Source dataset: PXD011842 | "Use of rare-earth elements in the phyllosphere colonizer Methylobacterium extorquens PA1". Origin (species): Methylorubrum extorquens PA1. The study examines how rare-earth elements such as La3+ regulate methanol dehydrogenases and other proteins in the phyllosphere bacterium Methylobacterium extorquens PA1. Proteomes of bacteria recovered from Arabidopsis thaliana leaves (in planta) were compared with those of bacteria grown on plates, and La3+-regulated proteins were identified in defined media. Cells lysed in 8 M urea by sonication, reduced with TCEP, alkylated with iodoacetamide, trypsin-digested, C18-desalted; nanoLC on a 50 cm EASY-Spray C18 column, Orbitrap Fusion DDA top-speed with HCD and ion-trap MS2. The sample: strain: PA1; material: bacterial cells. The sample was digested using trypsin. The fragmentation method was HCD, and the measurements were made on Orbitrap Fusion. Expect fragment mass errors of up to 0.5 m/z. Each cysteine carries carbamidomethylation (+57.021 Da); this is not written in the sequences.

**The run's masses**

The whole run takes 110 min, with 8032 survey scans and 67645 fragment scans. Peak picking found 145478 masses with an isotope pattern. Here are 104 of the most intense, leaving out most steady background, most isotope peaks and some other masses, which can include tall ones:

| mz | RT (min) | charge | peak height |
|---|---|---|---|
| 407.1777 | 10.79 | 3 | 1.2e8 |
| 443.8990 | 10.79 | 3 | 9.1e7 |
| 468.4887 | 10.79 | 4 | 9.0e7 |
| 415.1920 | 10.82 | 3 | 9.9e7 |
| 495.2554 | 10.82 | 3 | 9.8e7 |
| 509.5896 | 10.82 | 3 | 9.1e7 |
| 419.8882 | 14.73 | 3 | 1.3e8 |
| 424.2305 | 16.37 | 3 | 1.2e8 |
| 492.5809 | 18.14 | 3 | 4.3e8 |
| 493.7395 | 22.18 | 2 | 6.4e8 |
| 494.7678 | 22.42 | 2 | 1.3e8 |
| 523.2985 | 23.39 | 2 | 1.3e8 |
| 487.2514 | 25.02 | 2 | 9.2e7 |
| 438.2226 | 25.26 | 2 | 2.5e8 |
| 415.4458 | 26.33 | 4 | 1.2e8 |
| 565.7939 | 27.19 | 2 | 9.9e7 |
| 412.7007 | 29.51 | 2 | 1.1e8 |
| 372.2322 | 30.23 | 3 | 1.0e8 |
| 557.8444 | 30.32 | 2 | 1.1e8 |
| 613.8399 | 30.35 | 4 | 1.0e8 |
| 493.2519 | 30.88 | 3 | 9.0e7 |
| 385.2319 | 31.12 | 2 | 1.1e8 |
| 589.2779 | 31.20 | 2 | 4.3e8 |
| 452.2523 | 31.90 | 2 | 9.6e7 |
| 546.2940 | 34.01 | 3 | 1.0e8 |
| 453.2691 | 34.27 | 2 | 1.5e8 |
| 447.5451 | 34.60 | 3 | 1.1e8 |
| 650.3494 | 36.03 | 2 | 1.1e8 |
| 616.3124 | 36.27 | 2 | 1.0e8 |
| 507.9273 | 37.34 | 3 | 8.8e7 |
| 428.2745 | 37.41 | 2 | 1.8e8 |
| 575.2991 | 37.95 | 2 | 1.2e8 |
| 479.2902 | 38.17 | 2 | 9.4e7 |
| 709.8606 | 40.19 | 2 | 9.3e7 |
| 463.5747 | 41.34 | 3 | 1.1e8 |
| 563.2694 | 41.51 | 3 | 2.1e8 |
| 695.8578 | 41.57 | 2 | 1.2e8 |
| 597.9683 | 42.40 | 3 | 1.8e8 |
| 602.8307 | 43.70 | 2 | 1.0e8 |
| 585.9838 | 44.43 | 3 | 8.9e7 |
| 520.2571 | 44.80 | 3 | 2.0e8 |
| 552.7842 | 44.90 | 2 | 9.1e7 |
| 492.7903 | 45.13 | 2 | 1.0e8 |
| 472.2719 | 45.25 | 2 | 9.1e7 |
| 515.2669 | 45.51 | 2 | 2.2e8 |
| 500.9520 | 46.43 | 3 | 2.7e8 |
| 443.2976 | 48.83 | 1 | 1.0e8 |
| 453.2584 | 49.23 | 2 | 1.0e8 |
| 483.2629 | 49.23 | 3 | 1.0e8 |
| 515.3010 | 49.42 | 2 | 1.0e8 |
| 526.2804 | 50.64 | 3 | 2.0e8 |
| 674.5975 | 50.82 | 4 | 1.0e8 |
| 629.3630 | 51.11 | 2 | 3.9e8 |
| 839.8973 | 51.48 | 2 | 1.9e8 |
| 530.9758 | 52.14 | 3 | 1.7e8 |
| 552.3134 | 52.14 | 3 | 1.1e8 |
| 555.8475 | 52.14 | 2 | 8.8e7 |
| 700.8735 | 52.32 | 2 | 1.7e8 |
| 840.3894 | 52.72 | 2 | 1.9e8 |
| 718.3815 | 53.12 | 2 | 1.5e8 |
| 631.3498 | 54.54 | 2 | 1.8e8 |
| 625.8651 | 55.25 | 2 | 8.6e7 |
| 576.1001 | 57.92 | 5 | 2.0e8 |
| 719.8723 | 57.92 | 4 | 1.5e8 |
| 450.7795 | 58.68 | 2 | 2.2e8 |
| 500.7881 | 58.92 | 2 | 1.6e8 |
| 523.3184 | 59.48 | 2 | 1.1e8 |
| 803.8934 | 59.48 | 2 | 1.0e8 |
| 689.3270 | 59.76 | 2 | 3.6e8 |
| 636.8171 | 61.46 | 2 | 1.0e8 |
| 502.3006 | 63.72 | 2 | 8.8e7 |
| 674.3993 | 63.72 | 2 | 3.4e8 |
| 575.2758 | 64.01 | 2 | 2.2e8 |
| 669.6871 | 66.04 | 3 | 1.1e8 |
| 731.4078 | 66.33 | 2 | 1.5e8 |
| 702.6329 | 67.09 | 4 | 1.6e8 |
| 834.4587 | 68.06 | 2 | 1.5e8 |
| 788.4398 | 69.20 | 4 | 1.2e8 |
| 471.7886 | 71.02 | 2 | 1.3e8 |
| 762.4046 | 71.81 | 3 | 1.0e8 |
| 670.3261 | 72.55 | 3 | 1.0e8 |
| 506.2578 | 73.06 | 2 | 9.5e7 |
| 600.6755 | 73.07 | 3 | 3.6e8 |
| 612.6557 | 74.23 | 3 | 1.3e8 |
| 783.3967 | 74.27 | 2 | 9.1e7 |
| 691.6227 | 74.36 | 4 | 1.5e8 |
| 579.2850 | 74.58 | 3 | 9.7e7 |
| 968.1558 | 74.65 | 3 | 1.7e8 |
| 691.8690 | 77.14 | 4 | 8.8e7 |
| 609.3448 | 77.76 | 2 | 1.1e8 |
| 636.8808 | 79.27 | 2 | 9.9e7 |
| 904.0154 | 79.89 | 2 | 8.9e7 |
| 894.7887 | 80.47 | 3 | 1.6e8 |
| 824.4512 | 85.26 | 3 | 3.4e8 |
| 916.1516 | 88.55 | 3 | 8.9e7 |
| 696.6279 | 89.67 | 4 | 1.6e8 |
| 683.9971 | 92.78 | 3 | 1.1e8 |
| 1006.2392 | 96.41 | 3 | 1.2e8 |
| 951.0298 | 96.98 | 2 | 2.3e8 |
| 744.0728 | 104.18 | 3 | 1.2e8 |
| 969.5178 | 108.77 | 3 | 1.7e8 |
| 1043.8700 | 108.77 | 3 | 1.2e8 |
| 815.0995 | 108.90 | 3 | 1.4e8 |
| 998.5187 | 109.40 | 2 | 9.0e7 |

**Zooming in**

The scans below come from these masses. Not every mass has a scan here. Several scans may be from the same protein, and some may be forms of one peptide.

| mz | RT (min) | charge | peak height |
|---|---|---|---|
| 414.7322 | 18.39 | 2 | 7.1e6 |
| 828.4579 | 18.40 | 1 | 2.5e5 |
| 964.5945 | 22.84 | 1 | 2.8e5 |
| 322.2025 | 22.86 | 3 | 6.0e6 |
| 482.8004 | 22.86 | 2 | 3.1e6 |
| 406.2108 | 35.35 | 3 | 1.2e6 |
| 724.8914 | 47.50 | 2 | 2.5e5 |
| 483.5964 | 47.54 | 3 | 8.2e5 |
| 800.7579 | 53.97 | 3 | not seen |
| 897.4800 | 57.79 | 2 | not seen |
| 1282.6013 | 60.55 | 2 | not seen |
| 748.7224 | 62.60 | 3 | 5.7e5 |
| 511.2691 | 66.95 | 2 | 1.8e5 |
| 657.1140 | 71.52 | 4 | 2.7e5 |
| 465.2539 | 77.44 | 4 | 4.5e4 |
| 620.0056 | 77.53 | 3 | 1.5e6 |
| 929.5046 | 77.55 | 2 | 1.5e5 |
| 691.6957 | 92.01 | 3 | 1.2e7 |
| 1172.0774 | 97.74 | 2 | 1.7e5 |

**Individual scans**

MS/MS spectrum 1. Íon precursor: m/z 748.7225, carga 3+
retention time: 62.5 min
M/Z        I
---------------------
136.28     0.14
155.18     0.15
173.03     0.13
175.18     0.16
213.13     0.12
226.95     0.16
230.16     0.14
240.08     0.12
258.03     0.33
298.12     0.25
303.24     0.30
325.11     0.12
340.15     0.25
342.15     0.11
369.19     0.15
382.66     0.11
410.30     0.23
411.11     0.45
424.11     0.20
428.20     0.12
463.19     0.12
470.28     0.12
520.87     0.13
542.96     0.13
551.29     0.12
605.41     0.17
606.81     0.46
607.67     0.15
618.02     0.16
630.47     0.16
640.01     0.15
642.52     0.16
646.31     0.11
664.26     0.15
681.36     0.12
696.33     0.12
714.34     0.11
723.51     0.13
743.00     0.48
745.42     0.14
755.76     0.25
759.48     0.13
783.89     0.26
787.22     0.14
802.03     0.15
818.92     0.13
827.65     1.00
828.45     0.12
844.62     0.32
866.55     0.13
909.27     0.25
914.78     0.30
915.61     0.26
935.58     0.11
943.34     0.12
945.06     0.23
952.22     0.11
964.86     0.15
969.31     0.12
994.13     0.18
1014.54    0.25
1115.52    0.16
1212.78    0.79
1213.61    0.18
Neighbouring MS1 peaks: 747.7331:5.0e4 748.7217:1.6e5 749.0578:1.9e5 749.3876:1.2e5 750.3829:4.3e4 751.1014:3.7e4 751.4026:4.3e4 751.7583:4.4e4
ID: QEVAYSGPEAPGTIVVDIDKR (0.99)
From: L,D-TPase catalytic domain-containing protein (BK022_05115, A0A1S1P8K8, Methylorubrum extorquens)
Peak assignments: [(827.65, "y16^2"), (1212.78, "y11"), (743.00, "parent-H2O^3"), (606.81, "y11^2"), (258.03, "b2"), (844.62, "y7"), (303.24, "y2"), (783.89, "y15^2"), (909.27, "y17^2"), (340.15, "b3-NH3"), (1014.54, "b10-H2O"), (755.76, "y14^2"), (410.30, "b4-H2O"), (994.13, "y19^2"), (1213.61, "y11 13C"), (175.18, "y1"), (642.52, "y12^2"), (745.42, "y6"), (230.16, "a2"), (136.28, "imm. Y"), (428.20, "b4"), (646.31, "y5")]

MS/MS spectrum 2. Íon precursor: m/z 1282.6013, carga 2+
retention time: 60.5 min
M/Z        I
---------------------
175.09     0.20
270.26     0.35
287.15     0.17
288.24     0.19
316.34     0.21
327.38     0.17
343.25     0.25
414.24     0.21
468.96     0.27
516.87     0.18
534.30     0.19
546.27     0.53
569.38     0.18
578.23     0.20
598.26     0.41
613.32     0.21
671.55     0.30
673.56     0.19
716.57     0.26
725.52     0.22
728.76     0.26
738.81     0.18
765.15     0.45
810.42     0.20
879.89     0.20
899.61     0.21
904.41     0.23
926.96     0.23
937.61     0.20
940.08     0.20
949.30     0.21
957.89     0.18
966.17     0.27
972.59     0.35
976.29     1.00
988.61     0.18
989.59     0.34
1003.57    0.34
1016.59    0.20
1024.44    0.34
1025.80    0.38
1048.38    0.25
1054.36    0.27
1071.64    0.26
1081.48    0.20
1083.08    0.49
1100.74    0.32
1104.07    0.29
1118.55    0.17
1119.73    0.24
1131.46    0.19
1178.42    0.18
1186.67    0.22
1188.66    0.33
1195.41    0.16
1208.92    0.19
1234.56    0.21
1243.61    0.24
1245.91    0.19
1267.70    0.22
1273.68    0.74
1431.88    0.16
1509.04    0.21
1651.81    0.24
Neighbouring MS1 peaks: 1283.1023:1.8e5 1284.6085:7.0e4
ID: no confident match

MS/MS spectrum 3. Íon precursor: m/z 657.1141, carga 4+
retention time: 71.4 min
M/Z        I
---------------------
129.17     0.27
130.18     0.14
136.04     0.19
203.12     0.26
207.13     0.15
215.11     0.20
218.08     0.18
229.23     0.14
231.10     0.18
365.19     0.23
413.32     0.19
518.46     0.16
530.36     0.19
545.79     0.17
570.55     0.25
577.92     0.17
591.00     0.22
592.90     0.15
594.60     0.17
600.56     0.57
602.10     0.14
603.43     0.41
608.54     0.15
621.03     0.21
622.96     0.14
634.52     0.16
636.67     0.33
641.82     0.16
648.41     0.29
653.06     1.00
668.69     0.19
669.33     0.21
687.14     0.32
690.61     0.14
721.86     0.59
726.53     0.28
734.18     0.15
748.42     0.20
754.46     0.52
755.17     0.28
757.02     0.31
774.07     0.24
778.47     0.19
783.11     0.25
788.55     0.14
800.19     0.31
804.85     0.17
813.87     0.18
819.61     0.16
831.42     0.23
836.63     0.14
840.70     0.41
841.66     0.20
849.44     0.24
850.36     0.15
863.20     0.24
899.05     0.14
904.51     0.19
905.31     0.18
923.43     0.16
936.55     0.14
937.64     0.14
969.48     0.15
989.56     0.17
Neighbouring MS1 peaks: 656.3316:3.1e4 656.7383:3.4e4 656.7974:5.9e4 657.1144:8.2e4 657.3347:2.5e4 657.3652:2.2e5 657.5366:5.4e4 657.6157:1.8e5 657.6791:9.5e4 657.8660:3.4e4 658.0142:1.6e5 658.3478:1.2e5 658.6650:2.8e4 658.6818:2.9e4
ID: LNHVAIAVKDLDAATAVYRDTLGAK (0.99)
From: methylmalonyl-CoA epimerase (epm, Q84FV9, Methylorubrum extorquens)
Peak assignments: [(721.86, "y21^3"), (754.46, "y22^3"), (840.70, "y16^2"), (603.43, "y17^3"), (636.67, "y18^3 or b12-H2O^2"), (800.19, "y23^3"), (648.41, "b6"), (726.53, "y14^2"), (783.11, "y15^2"), (365.19, "b3"), (904.51, "y17^2"), (136.04, "imm. Y"), (218.08, "y2"), (989.56, "y19^2"), (923.43, "y8")]

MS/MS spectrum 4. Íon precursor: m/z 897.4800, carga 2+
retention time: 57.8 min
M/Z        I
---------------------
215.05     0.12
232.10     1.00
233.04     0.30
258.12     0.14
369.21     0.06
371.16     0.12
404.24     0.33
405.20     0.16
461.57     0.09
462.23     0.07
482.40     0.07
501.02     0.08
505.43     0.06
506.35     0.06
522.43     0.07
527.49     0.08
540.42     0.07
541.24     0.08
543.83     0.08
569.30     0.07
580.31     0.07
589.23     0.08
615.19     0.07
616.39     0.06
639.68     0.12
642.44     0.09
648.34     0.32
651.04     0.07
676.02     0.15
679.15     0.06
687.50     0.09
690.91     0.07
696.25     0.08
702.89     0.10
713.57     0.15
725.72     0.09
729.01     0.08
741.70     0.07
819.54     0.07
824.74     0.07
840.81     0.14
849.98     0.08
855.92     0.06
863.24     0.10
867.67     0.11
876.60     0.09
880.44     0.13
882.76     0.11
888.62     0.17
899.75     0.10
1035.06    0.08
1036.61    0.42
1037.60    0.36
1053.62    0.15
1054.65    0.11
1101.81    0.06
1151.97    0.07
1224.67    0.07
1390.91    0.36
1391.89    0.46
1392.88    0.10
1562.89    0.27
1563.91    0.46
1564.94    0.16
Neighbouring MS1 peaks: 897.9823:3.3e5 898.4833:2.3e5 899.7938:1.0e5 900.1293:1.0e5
ID: SAVLEAAVPAPLRDGDGR (0.90)
From: Iron ABC transporter substrate-binding protein (BK022_05470, A0A1S1PBS0, Methylorubrum extorquens)
Peak assignments: [(232.10, "y2"), (1036.61, "y10-NH3"), (1390.91, "b14"), (404.24, "y4"), (648.34, "y13^2"), (1562.89, "b16"), (888.62, "parent-H2O^2"), (713.57, "a8"), (1053.62, "y10"), (258.12, "b3"), (215.05, "y2-NH3"), (371.16, "b4"), (1054.65, "y10 13C"), (642.44, "b7"), (696.25, "b14^2"), (527.49, "y10^2"), (482.40, "b5-H2O"), (741.70, "b8"), (1101.81, "b12-H2O")]

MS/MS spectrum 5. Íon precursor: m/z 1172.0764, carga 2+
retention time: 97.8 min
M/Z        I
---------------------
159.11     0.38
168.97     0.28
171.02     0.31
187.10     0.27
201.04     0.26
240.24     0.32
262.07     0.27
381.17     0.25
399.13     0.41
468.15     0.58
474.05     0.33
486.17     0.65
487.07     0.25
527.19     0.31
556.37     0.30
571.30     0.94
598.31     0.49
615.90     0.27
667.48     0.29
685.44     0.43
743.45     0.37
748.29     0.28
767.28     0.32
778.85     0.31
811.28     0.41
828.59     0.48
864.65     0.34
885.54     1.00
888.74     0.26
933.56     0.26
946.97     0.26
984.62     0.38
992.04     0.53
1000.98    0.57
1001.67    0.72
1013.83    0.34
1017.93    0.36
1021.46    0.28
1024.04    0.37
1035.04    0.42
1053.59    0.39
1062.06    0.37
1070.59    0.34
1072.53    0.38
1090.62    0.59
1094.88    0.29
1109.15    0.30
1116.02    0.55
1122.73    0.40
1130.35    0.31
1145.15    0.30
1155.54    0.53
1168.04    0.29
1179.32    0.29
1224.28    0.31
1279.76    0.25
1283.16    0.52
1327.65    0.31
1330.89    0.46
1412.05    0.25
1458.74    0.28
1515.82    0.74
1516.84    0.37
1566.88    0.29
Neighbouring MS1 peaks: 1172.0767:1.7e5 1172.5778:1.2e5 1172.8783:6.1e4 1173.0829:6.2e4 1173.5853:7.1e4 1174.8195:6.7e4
ID: GVWPDWSPTTTMVSLNPGIER (0.90)
From: L,D-TPase catalytic domain-containing protein (BK022_05115, A0A1S1P8K8, Methylorubrum extorquens)
Peak assignments: [(885.54, "y8"), (571.30, "y5"), (1515.82, "y14"), (1000.98, "y18^2"), (685.44, "y6"), (984.62, "y9"), (159.11, "imm. W"), (1516.84, "y14 13C"), (667.48, "y6-H2O"), (1458.74, "b13")]

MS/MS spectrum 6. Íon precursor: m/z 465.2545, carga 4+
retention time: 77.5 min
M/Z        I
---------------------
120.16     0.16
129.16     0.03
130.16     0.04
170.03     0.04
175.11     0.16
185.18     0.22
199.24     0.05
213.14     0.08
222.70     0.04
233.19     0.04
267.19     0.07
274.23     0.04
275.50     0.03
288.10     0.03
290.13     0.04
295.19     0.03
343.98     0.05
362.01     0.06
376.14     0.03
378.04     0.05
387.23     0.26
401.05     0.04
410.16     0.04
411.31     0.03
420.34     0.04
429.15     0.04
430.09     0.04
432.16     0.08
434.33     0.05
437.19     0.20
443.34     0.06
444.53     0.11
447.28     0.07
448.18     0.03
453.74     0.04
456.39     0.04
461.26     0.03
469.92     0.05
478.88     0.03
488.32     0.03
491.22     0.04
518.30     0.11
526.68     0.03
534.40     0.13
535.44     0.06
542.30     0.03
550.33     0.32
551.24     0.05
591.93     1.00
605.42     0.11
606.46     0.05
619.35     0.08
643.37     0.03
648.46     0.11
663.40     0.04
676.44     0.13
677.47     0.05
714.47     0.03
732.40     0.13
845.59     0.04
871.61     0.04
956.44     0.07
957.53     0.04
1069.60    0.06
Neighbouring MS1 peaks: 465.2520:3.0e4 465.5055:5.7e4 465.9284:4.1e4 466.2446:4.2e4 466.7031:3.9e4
ID: SGQHPYNTALIAAFLVR (0.99)
From: Iron ABC transporter substrate-binding protein (BK022_05470, A0A1S1PBS0, Methylorubrum extorquens)
Peak assignments: [(591.93, "b11^2"), (387.23, "y3"), (120.16, "imm. F"), (175.11, "y1"), (534.40, "y4"), (676.44, "y6"), (605.42, "y5"), (956.44, "b9"), (1069.60, "b10"), (606.46, "y5 13C"), (677.47, "y6 13C"), (957.53, "b9 13C"), (410.16, "b4"), (274.23, "y2")]

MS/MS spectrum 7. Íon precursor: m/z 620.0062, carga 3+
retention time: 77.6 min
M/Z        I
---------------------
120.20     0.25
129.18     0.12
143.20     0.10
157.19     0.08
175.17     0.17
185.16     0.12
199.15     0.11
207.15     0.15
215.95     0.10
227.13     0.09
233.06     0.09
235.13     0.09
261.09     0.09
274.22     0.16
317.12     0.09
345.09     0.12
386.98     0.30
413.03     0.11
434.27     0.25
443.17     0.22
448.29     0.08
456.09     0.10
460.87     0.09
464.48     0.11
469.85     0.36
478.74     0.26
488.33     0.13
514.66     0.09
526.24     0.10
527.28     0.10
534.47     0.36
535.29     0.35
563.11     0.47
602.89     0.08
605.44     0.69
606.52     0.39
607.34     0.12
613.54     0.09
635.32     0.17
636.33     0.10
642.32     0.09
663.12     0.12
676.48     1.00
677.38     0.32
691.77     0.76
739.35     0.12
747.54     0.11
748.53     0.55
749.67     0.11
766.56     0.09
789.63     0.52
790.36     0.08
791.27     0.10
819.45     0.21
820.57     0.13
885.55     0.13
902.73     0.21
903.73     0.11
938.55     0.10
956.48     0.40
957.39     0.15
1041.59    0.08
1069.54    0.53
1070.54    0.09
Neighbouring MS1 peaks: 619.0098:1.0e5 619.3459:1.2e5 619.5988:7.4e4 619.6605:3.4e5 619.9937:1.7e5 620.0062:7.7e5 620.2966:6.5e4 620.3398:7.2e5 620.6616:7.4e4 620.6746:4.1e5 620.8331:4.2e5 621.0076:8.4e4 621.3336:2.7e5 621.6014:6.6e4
The same neutral mass as scan 6, in a different charge state and at about the same time. Shared peaks include scan 6's b9, b10, y1, y2, y4, y5 and y6.
ID: SGQHPYNTALIAAFLVR (0.99)
From: Iron ABC transporter substrate-binding protein (BK022_05470, A0A1S1PBS0, Methylorubrum extorquens)
Peak assignments: [(676.48, "y6"), (605.44, "y5"), (1069.54, "b10"), (789.63, "y7"), (956.48, "b9"), (534.47, "y4"), (469.85, "b9-H2O^2"), (677.38, "y6 13C"), (478.74, "b9^2"), (120.20, "imm. F"), (434.27, "b8-H2O^2"), (902.73, "y8"), (175.17, "y1"), (274.22, "y2"), (957.39, "b9 13C"), (663.12, "b13^2"), (903.73, "y8 13C"), (1070.54, "b10 13C"), (642.32, "a6"), (157.19, "y1-H2O"), (1041.59, "a10")]

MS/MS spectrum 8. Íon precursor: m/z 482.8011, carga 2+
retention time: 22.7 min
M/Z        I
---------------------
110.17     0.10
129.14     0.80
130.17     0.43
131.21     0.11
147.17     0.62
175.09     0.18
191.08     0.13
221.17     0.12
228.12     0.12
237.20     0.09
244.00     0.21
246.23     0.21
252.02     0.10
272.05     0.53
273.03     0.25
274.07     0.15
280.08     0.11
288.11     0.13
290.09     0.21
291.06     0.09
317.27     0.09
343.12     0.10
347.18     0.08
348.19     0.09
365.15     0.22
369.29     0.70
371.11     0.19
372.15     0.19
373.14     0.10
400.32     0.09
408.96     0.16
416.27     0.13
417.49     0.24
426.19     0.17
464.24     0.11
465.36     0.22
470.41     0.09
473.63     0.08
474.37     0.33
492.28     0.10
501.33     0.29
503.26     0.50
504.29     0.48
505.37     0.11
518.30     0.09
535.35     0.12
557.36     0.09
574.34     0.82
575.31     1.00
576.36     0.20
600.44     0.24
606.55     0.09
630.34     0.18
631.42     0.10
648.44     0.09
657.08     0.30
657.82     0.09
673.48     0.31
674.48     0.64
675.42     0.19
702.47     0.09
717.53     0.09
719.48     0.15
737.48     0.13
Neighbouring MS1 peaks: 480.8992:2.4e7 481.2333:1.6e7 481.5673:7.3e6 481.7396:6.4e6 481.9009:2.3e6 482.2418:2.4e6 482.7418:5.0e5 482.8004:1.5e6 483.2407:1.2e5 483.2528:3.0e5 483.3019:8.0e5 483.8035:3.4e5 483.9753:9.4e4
ID: LNHVAIAVK (0.99)
From: methylmalonyl-CoA epimerase (epm, Q84FV9, Methylorubrum extorquens)
Peak assignments: [(129.14, "y1-H2O"), (369.29, "y7^2"), (147.17, "y1"), (501.33, "y5"), (600.44, "y6"), (365.15, "b3"), (246.23, "y2"), (719.48, "b7"), (737.48, "y7"), (228.12, "b2"), (535.35, "b5"), (464.24, "b4"), (110.17, "imm. H"), (648.44, "b6"), (317.27, "y3"), (518.30, "b5-NH3"), (348.19, "b3-NH3"), (347.18, "b3-H2O")]

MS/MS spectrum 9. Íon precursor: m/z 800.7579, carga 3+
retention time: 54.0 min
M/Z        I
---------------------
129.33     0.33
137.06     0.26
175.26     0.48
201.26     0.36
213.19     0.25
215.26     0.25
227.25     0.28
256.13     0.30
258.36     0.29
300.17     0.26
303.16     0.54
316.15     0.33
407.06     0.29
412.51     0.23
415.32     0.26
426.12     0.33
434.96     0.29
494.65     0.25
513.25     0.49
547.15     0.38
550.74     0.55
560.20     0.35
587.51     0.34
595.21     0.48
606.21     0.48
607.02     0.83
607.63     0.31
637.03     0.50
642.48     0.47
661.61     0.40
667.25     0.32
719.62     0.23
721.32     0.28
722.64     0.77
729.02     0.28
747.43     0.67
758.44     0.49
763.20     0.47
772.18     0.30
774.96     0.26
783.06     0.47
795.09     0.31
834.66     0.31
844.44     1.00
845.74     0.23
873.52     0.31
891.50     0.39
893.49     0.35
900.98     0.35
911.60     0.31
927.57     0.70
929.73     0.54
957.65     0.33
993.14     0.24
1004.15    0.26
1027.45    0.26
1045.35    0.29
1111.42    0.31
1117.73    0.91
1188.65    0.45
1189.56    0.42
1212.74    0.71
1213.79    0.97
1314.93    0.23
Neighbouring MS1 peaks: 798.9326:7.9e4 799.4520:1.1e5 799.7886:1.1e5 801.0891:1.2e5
Against scan 1, the neutral mass is about 156.11 Da heavier. Recurring here: scan 1's y1, y2, y7, y11, y11^2 and y12^2.
ID: RQEVAYSGPEAPGTIVVDIDKR (0.99)
From: L,D-TPase catalytic domain-containing protein (BK022_05115, A0A1S1P8K8, Methylorubrum extorquens)
Peak assignments: [(844.44, "y7"), (1117.73, "b10"), (607.02, "y11^2"), (722.64, "b14^2"), (1212.74, "y11"), (747.43, "b6"), (303.16, "y2"), (513.25, "b4"), (595.21, "b11^2"), (175.26, "y1"), (642.48, "y12^2"), (1188.65, "b11"), (1189.56, "b11 13C"), (891.50, "b8"), (957.65, "y8"), (795.09, "parent-H2O^3"), (774.96, "y15-H2O^2"), (494.65, "b9^2")]

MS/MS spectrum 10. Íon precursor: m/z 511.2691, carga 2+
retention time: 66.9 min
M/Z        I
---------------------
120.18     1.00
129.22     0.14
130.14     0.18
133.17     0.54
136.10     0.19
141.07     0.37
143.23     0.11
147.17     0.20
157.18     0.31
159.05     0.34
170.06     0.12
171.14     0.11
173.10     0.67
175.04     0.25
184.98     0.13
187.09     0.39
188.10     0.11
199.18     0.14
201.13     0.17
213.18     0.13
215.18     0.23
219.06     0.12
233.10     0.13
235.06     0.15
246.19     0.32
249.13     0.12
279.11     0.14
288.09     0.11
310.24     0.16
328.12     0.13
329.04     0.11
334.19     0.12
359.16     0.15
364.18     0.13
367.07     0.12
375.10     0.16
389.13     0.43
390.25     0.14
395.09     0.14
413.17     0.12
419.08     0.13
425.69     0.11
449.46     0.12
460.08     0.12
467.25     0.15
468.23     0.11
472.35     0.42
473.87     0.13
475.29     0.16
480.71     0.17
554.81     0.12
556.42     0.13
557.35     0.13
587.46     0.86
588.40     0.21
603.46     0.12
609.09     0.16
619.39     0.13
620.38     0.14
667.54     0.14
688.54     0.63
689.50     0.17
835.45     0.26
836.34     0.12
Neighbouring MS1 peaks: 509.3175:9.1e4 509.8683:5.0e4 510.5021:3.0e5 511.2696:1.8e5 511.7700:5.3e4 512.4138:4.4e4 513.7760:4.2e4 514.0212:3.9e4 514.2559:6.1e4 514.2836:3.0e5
ID: ADFTDLIAR (0.99)
From: Uncharacterized protein (BK022_23405, A0A1S1P1B8, Methylorubrum extorquens)
Peak assignments: [(120.18, "imm. F"), (587.46, "y5"), (688.54, "y6"), (472.35, "y4"), (187.09, "b2"), (159.05, "a2"), (246.19, "y2"), (157.18, "y1-H2O"), (835.45, "y7"), (175.04, "y1"), (588.40, "y5 13C"), (689.50, "y6 13C"), (359.16, "y3"), (334.19, "b3"), (836.34, "y7 13C")]

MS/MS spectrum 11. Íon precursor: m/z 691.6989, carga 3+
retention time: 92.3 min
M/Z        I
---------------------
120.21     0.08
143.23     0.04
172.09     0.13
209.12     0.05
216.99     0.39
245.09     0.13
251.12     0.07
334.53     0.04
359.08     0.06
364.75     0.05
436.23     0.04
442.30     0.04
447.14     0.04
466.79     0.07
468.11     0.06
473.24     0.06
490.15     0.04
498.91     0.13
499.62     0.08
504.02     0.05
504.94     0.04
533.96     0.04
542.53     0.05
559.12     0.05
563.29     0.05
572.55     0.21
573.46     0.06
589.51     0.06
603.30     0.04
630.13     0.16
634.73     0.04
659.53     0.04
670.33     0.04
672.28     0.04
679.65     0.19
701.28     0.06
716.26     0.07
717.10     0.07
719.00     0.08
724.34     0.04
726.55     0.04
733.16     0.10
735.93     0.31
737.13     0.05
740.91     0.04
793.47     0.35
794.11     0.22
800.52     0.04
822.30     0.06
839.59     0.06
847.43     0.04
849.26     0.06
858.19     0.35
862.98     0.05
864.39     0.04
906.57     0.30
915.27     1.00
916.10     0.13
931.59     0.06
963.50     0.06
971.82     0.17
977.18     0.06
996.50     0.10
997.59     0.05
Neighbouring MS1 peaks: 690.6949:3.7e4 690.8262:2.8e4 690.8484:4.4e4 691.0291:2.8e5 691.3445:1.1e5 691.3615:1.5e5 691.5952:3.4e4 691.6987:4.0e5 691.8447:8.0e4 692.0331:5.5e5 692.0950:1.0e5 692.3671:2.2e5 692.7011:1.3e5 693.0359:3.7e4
ID: MLNEDIVDLFERVPVGAR (0.99)
From: L,D-TPase catalytic domain-containing protein (BK022_05115, A0A1S1P8K8, Methylorubrum extorquens)
Peak assignments: [(915.27, "y16^2"), (216.99, "a2"), (858.19, "y15^2"), (793.47, "y14^2"), (735.93, "y13^2"), (572.55, "y10^2 or y15^3"), (679.65, "y12^2"), (971.82, "y17^2"), (630.13, "y11^2"), (245.09, "b2"), (716.26, "b6"), (359.08, "b3"), (603.30, "b5")]

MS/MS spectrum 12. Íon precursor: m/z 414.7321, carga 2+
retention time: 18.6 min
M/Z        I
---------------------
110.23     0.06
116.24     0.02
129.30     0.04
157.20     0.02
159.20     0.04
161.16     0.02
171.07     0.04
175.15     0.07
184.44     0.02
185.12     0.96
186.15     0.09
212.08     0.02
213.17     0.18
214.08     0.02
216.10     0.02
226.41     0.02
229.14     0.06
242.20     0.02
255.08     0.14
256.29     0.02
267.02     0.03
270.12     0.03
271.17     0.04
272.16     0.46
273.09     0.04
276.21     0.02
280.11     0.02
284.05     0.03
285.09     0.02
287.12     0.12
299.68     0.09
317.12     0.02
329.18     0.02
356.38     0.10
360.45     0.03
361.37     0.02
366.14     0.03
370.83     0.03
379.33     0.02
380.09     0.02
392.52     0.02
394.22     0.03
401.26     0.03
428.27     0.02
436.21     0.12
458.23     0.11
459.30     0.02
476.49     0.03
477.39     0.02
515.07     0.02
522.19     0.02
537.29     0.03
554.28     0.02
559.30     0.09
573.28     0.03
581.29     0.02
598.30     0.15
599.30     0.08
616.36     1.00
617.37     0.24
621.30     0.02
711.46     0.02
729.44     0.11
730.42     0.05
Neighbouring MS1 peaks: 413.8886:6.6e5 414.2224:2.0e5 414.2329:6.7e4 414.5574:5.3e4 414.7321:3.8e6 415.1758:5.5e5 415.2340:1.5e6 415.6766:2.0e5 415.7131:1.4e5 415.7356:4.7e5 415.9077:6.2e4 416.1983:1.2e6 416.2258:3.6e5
ID: VLGTGEPR (0.99)
From: methylmalonyl-CoA epimerase (epm, Q84FV9, Methylorubrum extorquens)
Peak assignments: [(616.36, "y6"), (185.12, "a2"), (272.16, "y2"), (617.37, "y6 13C"), (213.17, "b2"), (598.30, "y6-H2O"), (255.08, "y2-NH3"), (458.23, "y4"), (729.44, "y7"), (356.38, "y7-H2O^2"), (559.30, "y5"), (299.68, "y6-H2O^2"), (175.15, "y1"), (730.42, "y7 13C"), (270.12, "b3"), (401.26, "y3"), (157.20, "y1-H2O"), (711.46, "y7-H2O"), (280.11, "y5^2"), (459.30, "y4 13C"), (428.27, "b5")]

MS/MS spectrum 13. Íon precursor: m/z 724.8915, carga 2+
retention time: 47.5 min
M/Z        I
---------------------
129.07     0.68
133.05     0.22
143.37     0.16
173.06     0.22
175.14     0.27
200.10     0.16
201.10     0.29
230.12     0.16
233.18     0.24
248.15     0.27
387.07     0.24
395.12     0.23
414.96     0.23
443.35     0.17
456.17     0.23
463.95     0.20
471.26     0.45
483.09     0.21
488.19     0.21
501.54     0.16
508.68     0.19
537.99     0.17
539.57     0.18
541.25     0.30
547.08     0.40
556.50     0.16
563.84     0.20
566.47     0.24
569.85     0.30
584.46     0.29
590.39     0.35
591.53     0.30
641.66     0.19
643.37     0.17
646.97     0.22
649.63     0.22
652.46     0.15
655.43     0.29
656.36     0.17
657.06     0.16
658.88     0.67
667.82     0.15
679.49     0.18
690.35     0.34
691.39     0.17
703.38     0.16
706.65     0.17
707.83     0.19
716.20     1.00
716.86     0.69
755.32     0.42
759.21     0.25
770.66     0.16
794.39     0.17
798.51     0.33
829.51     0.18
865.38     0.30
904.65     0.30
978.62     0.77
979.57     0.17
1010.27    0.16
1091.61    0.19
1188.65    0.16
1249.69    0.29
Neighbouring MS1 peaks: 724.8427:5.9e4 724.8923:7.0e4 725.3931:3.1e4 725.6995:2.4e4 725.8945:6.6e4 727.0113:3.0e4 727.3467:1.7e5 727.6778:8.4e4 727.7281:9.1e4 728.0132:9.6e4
ID: KAASLLADKVGFDN (0.99)
From: Iron ABC transporter substrate-binding protein (BK022_05470, A0A1S1PBS0, Methylorubrum extorquens)
Peak assignments: [(716.20, "parent-H2O^2"), (978.62, "y9"), (716.86, "parent-NH3^2"), (658.88, "b13^2"), (471.26, "b5"), (865.38, "y8"), (584.46, "b6"), (655.43, "b7"), (1249.69, "y12"), (248.15, "y2"), (566.47, "b6-H2O"), (395.12, "y3"), (133.05, "y1"), (1091.61, "y10"), (679.49, "y6"), (794.39, "y7"), (443.35, "a5"), (979.57, "y9 13C"), (556.50, "a6"), (200.10, "b2"), (230.12, "y2-H2O")]

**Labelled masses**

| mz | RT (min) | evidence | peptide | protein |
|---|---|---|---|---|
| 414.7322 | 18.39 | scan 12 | VLGTGEPR | epm |
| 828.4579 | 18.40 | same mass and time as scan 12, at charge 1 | VLGTGEPR | epm |
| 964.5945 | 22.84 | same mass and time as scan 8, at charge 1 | LNHVAIAVK | epm |
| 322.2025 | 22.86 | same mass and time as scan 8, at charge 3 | LNHVAIAVK | epm |
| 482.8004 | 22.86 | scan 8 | LNHVAIAVK | epm |
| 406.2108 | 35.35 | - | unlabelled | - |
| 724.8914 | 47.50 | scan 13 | KAASLLADKVGFDN | Iron ABC transporter substrate-binding protein (A0A1S1PBS0) |
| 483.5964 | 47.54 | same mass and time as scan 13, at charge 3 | KAASLLADKVGFDN | Iron ABC transporter substrate-binding protein (A0A1S1PBS0) |
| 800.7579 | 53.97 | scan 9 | RQEVAYSGPEAPGTIVVDIDKR | L,D-TPase catalytic domain-containing protein (A0A1S1P8K8) |
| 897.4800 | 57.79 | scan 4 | SAVLEAAVPAPLRDGDGR | Iron ABC transporter substrate-binding protein (A0A1S1PBS0) |
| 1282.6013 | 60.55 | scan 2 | unlabelled | - |
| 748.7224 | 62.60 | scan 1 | QEVAYSGPEAPGTIVVDIDKR | L,D-TPase catalytic domain-containing protein (A0A1S1P8K8) |
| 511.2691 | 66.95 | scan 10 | ADFTDLIAR | Uncharacterized protein (A0A1S1P1B8) |
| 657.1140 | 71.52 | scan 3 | LNHVAIAVKDLDAATAVYRDTLGAK | epm |
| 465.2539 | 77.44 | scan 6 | SGQHPYNTALIAAFLVR | Iron ABC transporter substrate-binding protein (A0A1S1PBS0) |
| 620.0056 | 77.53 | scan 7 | SGQHPYNTALIAAFLVR | Iron ABC transporter substrate-binding protein (A0A1S1PBS0) |
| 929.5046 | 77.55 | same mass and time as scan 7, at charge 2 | SGQHPYNTALIAAFLVR | Iron ABC transporter substrate-binding protein (A0A1S1PBS0) |
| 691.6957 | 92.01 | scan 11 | MLNEDIVDLFERVPVGAR | L,D-TPase catalytic domain-containing protein (A0A1S1P8K8) |
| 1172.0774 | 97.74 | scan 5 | GVWPDWSPTTTMVSLNPGIER | L,D-TPase catalytic domain-containing protein (A0A1S1P8K8) |

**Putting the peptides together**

- Scans 1, 5, 9 and 11: 4 peptides of L,D-TPase catalytic domain-containing protein (BK022_05115, A0A1S1P8K8, Methylorubrum extorquens). These scans cover residues 73-94, 129-149 and 197-214 of its 225 residues.
- Scans 3, 8 and 12: 3 peptides of methylmalonyl-CoA epimerase (epm, Q84FV9, Methylorubrum extorquens). These scans cover residues 5-29 and 101-108 of its 134 residues.
- Scans 4, 6, 7 and 13: 3 peptides of Iron ABC transporter substrate-binding protein (BK022_05470, A0A1S1PBS0, Methylorubrum extorquens). These scans cover residues 101-118, 159-175 and 328-341 of its 341 residues.